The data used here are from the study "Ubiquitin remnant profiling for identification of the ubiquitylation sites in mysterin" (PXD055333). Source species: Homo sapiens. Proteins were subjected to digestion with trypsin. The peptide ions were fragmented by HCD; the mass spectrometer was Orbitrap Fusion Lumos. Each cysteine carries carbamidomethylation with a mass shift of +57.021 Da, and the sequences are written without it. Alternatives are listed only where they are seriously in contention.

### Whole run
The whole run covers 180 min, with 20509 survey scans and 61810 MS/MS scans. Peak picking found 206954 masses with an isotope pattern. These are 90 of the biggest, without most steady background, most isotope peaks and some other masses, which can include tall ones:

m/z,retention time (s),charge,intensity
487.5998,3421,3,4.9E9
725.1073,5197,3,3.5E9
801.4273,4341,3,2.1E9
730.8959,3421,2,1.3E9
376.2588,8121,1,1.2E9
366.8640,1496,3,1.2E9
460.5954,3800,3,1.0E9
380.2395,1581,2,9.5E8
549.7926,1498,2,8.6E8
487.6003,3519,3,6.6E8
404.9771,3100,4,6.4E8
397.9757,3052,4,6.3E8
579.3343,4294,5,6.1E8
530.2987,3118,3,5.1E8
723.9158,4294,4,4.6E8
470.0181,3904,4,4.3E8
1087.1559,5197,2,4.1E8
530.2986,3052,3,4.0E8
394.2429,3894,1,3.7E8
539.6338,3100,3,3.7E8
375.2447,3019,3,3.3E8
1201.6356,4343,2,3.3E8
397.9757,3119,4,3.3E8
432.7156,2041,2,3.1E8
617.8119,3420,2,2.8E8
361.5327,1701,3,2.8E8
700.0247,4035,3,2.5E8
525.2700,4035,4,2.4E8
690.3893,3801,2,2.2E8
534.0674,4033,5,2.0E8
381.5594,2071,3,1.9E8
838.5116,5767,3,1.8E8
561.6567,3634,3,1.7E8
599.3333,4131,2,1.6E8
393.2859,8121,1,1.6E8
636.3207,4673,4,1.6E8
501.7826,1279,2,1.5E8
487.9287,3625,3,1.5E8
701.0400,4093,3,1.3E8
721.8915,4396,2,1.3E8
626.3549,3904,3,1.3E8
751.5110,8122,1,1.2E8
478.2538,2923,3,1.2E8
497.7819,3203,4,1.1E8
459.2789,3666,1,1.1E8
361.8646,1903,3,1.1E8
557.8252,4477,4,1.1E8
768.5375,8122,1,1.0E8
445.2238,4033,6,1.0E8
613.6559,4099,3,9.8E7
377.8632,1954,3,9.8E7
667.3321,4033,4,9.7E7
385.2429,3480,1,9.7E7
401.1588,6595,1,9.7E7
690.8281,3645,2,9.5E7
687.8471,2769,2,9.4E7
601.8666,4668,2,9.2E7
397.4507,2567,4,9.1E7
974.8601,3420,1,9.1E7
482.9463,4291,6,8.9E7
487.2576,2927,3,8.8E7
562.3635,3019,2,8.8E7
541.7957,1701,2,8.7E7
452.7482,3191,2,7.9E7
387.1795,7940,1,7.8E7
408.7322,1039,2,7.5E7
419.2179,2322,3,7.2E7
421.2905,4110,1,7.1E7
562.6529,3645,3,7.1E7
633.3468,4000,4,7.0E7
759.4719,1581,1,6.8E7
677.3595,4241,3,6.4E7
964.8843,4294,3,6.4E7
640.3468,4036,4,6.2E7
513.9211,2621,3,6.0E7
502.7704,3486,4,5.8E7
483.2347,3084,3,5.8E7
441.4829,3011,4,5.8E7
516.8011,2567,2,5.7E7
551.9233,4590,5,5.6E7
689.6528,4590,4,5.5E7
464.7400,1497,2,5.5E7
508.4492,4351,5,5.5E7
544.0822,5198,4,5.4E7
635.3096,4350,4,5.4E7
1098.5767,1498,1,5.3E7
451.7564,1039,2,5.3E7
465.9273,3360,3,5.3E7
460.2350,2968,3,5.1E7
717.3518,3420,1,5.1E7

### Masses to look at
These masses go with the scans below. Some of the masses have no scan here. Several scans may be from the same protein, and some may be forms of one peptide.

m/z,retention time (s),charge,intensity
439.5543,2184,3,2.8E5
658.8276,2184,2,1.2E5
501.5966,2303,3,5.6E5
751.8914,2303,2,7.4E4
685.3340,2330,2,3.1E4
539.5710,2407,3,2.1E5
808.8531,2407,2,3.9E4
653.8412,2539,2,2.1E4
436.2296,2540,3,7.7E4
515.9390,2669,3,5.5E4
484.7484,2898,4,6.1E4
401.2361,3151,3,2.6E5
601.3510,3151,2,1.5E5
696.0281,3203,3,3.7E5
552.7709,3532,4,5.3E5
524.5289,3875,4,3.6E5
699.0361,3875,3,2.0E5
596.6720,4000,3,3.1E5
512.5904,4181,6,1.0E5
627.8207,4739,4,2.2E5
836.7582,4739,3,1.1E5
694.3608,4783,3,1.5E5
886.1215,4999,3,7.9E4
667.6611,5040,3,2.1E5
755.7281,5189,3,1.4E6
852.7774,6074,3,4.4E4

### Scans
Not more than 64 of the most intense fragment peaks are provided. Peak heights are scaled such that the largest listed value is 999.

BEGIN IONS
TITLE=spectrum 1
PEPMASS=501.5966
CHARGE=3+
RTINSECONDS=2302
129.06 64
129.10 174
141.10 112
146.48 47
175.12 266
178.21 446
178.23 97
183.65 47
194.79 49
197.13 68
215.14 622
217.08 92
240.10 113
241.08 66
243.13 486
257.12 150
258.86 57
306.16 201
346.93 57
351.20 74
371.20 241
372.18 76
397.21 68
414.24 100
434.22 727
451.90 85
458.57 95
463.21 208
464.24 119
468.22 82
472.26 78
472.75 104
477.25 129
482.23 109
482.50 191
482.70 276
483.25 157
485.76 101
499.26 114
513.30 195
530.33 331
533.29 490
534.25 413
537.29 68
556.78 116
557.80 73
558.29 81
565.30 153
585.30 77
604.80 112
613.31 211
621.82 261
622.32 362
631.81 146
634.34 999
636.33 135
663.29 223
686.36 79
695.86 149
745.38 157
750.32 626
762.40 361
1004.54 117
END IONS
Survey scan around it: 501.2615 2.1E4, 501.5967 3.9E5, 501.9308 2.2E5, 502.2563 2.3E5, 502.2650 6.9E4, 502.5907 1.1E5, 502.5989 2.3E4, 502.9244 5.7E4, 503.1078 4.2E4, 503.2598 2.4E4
Peptide candidates:
1. LEQQK[GG]QTVQMR | firm
From: Hepatocyte growth factor-regulated tyrosine kinase substrate (HGS, O14964)
Ions assigned:
175.12  y(1)
215.14  a(2)
243.13  b(2)
257.12  int(QQ)
306.16  y(2)
371.20  b(3)
434.22  y(3)
472.26  int(K[GG]QT)
477.25  b(7)-NH3^2
482.23  b(4)-NH3
485.76  b(7)^2
499.26  b(4)
533.29  y(4)
557.80  y(8)-H2O^2
558.29  y(8)-NH3^2
621.82  y(9)-H2O^2
622.32  y(9)-NH3^2
634.34  y(5)
745.38  y(6)-NH3
762.40  y(6)
1004.54  y(7)

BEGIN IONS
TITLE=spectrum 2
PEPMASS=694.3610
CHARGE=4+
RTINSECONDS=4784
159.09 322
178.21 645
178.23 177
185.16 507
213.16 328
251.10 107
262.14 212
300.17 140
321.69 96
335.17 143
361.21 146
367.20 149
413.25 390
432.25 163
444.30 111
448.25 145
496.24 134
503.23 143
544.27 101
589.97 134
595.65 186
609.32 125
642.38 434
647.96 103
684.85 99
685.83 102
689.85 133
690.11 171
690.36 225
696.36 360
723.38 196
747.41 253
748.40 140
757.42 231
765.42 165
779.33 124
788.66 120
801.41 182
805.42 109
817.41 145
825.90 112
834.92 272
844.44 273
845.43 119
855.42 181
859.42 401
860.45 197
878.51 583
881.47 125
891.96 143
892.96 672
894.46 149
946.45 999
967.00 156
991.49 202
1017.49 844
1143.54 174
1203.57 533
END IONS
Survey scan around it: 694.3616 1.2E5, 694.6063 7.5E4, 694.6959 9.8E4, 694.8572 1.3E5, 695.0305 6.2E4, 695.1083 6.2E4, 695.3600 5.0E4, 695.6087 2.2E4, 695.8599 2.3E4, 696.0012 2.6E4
Peptide candidates: none found

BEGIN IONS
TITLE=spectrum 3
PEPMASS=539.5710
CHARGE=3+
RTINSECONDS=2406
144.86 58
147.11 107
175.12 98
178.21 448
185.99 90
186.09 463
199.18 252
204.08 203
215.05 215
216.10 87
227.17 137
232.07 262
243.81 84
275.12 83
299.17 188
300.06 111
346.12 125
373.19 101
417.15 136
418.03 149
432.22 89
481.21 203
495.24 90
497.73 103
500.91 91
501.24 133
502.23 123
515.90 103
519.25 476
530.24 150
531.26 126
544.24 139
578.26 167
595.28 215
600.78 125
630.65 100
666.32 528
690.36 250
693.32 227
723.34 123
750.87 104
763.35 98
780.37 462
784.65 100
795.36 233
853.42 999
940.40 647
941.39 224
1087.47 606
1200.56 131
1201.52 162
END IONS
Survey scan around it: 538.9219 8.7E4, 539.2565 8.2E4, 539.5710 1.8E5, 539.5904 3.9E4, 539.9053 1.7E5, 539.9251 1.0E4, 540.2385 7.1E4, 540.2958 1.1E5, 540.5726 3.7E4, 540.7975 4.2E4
Peptide candidates:
1. ACGQIFCGK[GG]CSSK | firm
From: Hepatocyte growth factor-regulated tyrosine kinase substrate (HGS, O14964)
Ions assigned:
147.11  y(1)
204.08  a(2)
232.07  b(2)
346.12  int(CGQ)
417.15  b(4)
481.21  y(4)
530.24  b(5)
544.24  y(8)^2
600.78  y(9)^2
693.32  y(11)^2
723.34  y(5)
763.35  y(6)-NH3
780.37  y(6)
940.40  y(7)
1087.47  y(8)
1200.56  y(9)

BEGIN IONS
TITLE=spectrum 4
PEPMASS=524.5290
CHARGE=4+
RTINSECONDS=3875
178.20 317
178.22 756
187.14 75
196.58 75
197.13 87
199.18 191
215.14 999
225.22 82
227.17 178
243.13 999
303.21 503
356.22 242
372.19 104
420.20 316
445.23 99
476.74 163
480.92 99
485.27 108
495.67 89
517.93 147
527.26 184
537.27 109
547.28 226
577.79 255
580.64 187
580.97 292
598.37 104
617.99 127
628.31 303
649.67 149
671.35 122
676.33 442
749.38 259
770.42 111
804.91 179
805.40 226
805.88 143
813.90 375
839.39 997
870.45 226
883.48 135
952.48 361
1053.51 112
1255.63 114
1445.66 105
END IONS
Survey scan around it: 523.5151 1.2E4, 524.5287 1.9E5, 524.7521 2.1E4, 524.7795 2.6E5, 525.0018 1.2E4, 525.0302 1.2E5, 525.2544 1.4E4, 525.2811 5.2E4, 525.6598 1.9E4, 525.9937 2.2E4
Peptide candidates:
1. IEILEK[GG]TTTIYEEDKR | firm
From: Kinesin-like protein KIF23 (KIF23, Q02241)
Ions assigned:
199.18  int(IL-CO)
215.14  a(2)
227.17  int(IL)
243.13  b(2)
303.21  y(2)
356.22  b(3)
372.19  int(EK[GG])
420.20  y(6)^2
476.74  y(7)^2
485.27  int(LEK[GG])
527.26  y(8)^2
547.28  y(4)
577.79  y(9)^2
580.64  y(13)^3
580.97  y(13)^3 M+1
628.31  y(10)^2
676.33  y(5)
749.38  y(11)^2
804.91  y(12)-H2O^2
805.40  y(12)-H2O^2 M+1
813.90  y(12)^2
839.39  y(6)
870.45  y(13)^2
952.48  y(7)
1053.51  y(8)
1255.63  y(10)

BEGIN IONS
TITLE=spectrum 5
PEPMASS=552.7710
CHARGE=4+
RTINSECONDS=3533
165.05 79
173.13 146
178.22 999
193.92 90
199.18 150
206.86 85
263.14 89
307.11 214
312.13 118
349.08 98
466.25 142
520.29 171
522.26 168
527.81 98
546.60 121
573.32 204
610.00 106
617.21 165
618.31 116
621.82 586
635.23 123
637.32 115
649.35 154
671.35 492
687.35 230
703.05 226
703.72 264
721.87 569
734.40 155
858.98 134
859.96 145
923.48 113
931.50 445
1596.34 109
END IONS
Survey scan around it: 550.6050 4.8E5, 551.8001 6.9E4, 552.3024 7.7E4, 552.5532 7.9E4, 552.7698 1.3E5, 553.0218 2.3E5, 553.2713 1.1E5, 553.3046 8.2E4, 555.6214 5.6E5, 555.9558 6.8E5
Peptide candidates:
1. DGTESYLTVSSHPNSLMK[GG]K | fair
2. DGTESYLTVSSHPNSLMKK[GG] | speculative
The site of the modification is ambiguous.
From: Serine/threonine-protein kinase PLK1 (PLK1, P53350)
Ions assigned, assuming the first:
312.13  int(SSH)
466.25  y(7)^2
520.29  y(3)
621.82  y(10)^2
635.23  b(6)-H2O
671.35  y(11)^2
721.87  y(12)^2
931.50  y(7)

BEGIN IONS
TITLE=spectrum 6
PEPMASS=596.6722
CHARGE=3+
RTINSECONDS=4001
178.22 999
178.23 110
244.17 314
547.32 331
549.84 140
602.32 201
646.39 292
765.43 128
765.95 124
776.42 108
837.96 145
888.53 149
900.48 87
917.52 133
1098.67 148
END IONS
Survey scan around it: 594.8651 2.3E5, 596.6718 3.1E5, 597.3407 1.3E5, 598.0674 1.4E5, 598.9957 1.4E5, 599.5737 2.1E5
Peptide candidates:
1. IPTYNTPLK[GG]VTSIAR | good
From: Kinesin-like protein KIF23 (KIF23, Q02241)
Ions assigned:
547.32  y(5)
549.84  y(9)^2
646.39  y(6)
837.96  y(14)^2
888.53  y(7)
900.48  b(8)
1098.67  y(9)

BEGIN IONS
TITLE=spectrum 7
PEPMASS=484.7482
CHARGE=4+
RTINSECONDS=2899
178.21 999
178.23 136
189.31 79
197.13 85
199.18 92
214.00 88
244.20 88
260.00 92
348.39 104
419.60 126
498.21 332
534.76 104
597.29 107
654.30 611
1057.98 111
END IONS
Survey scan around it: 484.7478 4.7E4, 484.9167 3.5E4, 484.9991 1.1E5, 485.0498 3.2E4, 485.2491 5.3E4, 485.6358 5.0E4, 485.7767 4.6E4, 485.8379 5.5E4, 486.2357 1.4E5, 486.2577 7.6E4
Peptide candidates:
1. K[GG]GSQTNLKDPVGVYCR | speculative
2. KGSQTNLK[GG]DPVGVYCR | speculative
The site of the modification is ambiguous.
From: Kinesin-like protein KIF23 (KIF23, Q02241), if the peptide is right
Ions assigned, assuming the first:
498.21  y(3)
597.29  y(4)
654.30  y(5)

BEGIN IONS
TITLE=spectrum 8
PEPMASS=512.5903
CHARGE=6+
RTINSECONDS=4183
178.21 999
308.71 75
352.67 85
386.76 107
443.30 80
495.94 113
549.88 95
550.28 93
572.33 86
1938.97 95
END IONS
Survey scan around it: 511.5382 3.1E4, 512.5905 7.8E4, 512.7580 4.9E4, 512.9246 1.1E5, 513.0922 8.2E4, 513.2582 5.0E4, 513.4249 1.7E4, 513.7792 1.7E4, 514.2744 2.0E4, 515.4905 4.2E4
Peptide candidates:
1. NCGQTVHDEVANK[GG]QTMEELKDLLKR | tentative
2. NCGQTVHDEVANKQTMEELK[GG]DLLKR | speculative
3. NCGQTVHDEVANKQTMEELKDLLK[GG]R | speculative
The site of the modification is ambiguous.
From: Hepatocyte growth factor-regulated tyrosine kinase substrate (HGS, O14964), if the peptide is right
Ions assigned, assuming the first:
386.76  y(6)^2
443.30  y(7)^2
572.33  y(9)^2

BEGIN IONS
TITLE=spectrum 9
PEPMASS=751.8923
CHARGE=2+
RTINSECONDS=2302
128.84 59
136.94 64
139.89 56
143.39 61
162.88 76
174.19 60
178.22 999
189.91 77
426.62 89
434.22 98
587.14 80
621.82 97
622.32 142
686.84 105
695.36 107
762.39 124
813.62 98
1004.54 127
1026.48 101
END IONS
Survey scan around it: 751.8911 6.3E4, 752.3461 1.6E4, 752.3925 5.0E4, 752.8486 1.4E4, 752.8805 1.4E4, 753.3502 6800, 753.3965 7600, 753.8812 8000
The same neutral mass as scan 1, in a different charge state and at about the same time. Recurring here: scan 1's y(3), y(6) and y(7).
Peptide candidates:
1. LEQQK[GG]QTVQMR | good
From: Hepatocyte growth factor-regulated tyrosine kinase substrate (HGS, O14964)
Ions assigned:
434.22  y(3)
621.82  y(9)-H2O^2
622.32  y(9)-NH3^2
686.84  y(10)-NH3^2
695.36  y(10)^2
762.39  y(6)
1004.54  y(7)

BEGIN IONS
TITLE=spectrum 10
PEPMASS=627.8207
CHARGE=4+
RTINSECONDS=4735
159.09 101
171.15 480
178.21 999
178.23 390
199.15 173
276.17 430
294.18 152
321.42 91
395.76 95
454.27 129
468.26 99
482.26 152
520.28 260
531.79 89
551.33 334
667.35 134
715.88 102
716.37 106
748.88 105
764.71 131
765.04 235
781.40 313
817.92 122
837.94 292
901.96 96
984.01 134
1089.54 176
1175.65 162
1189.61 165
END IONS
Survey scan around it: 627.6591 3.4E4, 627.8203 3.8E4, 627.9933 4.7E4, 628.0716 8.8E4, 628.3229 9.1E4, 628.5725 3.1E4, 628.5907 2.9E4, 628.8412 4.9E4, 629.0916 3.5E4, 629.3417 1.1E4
Peptide candidates:
1. VVQDTYQIMK[GG]VEGHVFPEFK | good
From: Hepatocyte growth factor-regulated tyrosine kinase substrate (HGS, O14964)
Ions assigned:
171.15  a(2)
199.15  b(2)
294.18  y(2)
520.28  y(4)
667.35  y(5)
715.88  y(11)^2
781.40  y(12)^2
837.94  y(13)^2
901.96  y(14)^2
1089.54  y(9)

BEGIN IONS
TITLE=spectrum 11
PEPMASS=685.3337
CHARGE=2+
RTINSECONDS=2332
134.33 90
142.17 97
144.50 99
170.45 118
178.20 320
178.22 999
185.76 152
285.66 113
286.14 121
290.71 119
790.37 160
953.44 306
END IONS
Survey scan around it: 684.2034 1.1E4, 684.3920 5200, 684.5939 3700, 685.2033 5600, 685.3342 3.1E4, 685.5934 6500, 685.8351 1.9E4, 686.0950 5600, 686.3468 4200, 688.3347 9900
Peptide candidates:
1. TTTIYEEDK[GG]R | tentative
From: Kinesin-like protein KIF23 (KIF23, Q02241), if the peptide is right
Ions assigned:
286.14  b(3)-H2O
790.37  y(5)
953.44  y(6)

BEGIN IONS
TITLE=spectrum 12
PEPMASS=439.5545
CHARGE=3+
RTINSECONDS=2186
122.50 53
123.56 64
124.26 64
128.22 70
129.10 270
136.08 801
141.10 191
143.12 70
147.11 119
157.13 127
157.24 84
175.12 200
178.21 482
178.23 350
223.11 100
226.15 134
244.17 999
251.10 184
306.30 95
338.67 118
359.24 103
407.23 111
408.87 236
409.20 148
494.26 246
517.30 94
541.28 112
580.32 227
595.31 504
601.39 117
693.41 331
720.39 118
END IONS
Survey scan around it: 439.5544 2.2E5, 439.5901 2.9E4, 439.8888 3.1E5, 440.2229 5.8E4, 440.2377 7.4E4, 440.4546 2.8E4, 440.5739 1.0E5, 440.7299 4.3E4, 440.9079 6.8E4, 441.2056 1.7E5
Peptide candidates:
1. QK[GG]STYTSYPK | firm
From: Hepatocyte growth factor-regulated tyrosine kinase substrate (HGS, O14964)
Ions assigned:
129.10  y(1)-H2O
136.08  imm(Y)
147.11  y(1)
223.11  int(SY-CO)
226.15  y(2)-H2O
244.17  y(2)
251.10  int(SY)
407.23  y(3)
494.26  y(4)
541.28  b(4)-H2O
595.31  y(5)

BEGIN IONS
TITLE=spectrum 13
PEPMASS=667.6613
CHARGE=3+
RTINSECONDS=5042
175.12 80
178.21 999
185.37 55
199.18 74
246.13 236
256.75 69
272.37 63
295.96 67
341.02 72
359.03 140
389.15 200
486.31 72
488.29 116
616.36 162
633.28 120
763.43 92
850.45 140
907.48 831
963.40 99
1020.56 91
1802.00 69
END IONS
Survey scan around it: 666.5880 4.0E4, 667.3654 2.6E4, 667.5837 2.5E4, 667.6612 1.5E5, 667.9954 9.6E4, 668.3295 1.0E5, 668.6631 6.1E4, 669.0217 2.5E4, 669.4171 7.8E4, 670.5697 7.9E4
Peptide candidates:
1. CLDMIFNSIGSFQAK[GG]R | firm
From: Kinesin-like protein KIF23 (KIF23, Q02241)
Ions assigned:
175.12  y(1)
246.13  a(2)
389.15  b(3)
488.29  y(3)
616.36  y(4)
633.28  b(5)
763.43  y(5)
850.45  y(6)
907.48  y(7)
963.40  b(8)-H2O
1020.56  y(8)

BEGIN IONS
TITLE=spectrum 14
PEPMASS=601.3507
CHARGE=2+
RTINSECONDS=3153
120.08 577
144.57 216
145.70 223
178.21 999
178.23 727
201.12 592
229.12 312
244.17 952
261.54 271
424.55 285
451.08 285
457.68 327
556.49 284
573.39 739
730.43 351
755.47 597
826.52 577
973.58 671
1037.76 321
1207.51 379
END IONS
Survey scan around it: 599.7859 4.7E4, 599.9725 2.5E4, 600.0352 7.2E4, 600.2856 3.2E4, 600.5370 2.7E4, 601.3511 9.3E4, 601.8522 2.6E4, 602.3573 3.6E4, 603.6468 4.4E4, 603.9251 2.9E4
Peptide candidates:
1. EVFAGK[GG]IVPK | good
From: Serine/threonine-protein kinase PLK1 (PLK1, P53350)
Ions assigned:
120.08  imm(F)
201.12  a(2)
229.12  b(2)
244.17  y(2)
755.47  y(6)
826.52  y(7)
973.58  y(8)

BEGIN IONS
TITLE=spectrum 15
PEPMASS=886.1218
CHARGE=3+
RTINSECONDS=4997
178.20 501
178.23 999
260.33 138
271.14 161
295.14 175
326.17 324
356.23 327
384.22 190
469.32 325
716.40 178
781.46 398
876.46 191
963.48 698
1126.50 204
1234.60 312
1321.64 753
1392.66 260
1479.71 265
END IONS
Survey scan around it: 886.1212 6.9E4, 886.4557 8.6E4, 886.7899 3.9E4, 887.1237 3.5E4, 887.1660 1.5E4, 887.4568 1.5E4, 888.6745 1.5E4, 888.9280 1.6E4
Peptide candidates:
1. LK[GG]IPSQPLDASASGDVSCVDEILK | good
From: AF4/FMR2 family member 4 (AFF4, Q9UHB7)
Ions assigned:
326.17  int(PLD)
356.23  b(2)
469.32  b(3)
781.46  b(6)
876.46  y(7)
963.48  y(8)
1234.60  y(11)
1321.64  y(12)
1392.66  y(13)
1479.71  y(14)

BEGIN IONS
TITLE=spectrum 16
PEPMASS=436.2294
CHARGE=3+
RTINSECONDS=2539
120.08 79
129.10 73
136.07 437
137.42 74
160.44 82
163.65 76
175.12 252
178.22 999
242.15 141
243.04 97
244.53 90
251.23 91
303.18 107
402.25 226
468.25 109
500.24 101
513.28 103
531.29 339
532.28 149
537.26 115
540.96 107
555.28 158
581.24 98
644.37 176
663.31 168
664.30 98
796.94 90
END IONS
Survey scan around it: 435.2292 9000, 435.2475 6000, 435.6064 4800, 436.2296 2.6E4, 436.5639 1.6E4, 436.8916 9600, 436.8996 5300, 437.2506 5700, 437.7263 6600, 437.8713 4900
Peptide candidates:
1. K[GG]QEYLEVQR | firm
From: Hepatocyte growth factor-regulated tyrosine kinase substrate (HGS, O14964)
Ions assigned:
136.07  imm(Y)
175.12  y(1)
303.18  y(2)
402.25  y(3)
500.24  b(3)
513.28  y(4)-H2O
531.29  y(4)
644.37  y(5)
663.31  b(4)

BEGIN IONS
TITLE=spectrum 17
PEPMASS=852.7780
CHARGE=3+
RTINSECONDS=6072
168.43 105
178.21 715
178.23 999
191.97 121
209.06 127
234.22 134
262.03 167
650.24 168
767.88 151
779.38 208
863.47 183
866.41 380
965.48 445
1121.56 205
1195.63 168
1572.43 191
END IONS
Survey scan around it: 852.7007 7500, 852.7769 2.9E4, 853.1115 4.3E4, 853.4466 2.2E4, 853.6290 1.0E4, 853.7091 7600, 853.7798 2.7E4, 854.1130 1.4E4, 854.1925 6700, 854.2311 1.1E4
Peptide candidates:
1. GFFK[GG]VLGQLTETGVVSPEQFMK | tentative
From: Glucosamine 6-phosphate N-acetyltransferase (GNPNAT1, Q96EK6), if the peptide is right
Ions assigned:
779.38  y(6)
863.47  b(7)
866.41  y(7)
965.48  y(8)
1121.56  y(10)

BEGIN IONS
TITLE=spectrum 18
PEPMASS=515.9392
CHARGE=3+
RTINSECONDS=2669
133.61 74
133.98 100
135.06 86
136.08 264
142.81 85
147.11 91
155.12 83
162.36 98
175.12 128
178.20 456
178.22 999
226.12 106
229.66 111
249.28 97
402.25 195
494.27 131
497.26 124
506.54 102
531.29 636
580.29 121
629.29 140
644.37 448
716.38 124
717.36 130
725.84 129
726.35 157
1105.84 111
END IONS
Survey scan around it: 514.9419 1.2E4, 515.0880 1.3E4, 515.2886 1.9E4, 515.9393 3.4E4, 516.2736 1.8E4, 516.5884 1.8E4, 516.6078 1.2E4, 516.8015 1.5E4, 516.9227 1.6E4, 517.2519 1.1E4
Compared with scan 16, the neutral mass is about 239.13 Da heavier. Recurring here: that scan's y(1), y(3), y(4) and y(5).
Peptide candidates:
1. [Gln->pyro-Glu]-QK[GG]KQEYLEVQR | tentative
2. [Gln->pyro-Glu]-QKK[GG]QEYLEVQR | tentative
The site of the modification is ambiguous.
From: Hepatocyte growth factor-regulated tyrosine kinase substrate (HGS, O14964)
Ions assigned, assuming the first:
136.08  imm(Y)
175.12  y(1)
402.25  y(3)
531.29  y(4)
644.37  y(5)

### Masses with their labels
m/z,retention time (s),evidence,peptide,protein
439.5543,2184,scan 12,QK[GG]STYTSYPK,HGS
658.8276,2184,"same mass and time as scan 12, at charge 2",QK[GG]STYTSYPK,HGS
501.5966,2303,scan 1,LEQQK[GG]QTVQMR,HGS
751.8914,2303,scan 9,LEQQK[GG]QTVQMR,HGS
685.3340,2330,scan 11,TTTIYEEDK[GG]R (uncertain),"KIF23, if the peptide is right"
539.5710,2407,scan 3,ACGQIFCGK[GG]CSSK,HGS
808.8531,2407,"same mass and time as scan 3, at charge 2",ACGQIFCGK[GG]CSSK,HGS
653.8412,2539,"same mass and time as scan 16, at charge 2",K[GG]QEYLEVQR,HGS
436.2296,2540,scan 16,K[GG]QEYLEVQR,HGS
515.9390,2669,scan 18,[Gln->pyro-Glu]-QK[GG]KQEYLEVQR (site uncertain),HGS
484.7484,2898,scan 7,K[GG]GSQTNLKDPVGVYCR (only a guess),"KIF23, if the peptide is right"
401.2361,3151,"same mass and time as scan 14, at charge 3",EVFAGK[GG]IVPK,PLK1
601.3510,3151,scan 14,EVFAGK[GG]IVPK,PLK1
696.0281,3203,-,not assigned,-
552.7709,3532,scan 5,DGTESYLTVSSHPNSLMK[GG]K (site uncertain),PLK1
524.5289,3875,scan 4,IEILEK[GG]TTTIYEEDKR,KIF23
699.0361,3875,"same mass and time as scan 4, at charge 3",IEILEK[GG]TTTIYEEDKR,KIF23
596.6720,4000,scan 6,IPTYNTPLK[GG]VTSIAR,KIF23
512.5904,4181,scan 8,NCGQTVHDEVANK[GG]QTMEELKDLLKR (only a guess),"HGS, if the peptide is right"
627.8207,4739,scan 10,VVQDTYQIMK[GG]VEGHVFPEFK,HGS
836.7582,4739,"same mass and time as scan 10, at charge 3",VVQDTYQIMK[GG]VEGHVFPEFK,HGS
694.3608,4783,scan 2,not assigned,-
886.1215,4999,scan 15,LK[GG]IPSQPLDASASGDVSCVDEILK,AFF4
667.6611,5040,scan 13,CLDMIFNSIGSFQAK[GG]R,KIF23
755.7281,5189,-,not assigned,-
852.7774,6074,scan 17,GFFK[GG]VLGQLTETGVVSPEQFMK (uncertain),"GNPNAT1, if the peptide is right"

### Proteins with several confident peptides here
- Scans 1, 3, 9, 10, 12, 16 and 18: 6 peptides of Hepatocyte growth factor-regulated tyrosine kinase substrate (HGS, O14964). These scans cover residues 127-146, 184-196, 282-291, 519-529 and 547-557 of its 777 residues. Scan 8 may belong here too.
- Scans 4, 6 and 13: 3 peptides of Kinesin-like protein KIF23 (KIF23, Q02241). These scans cover residues 135-150, 572-587 and 733-747 of its 960 residues. Scans 7 and 11 may belong here too.
- Scans 5 and 14: 2 peptides of Serine/threonine-protein kinase PLK1 (PLK1, P53350). These scans cover residues 77-86 and 457-475 of its 603 residues.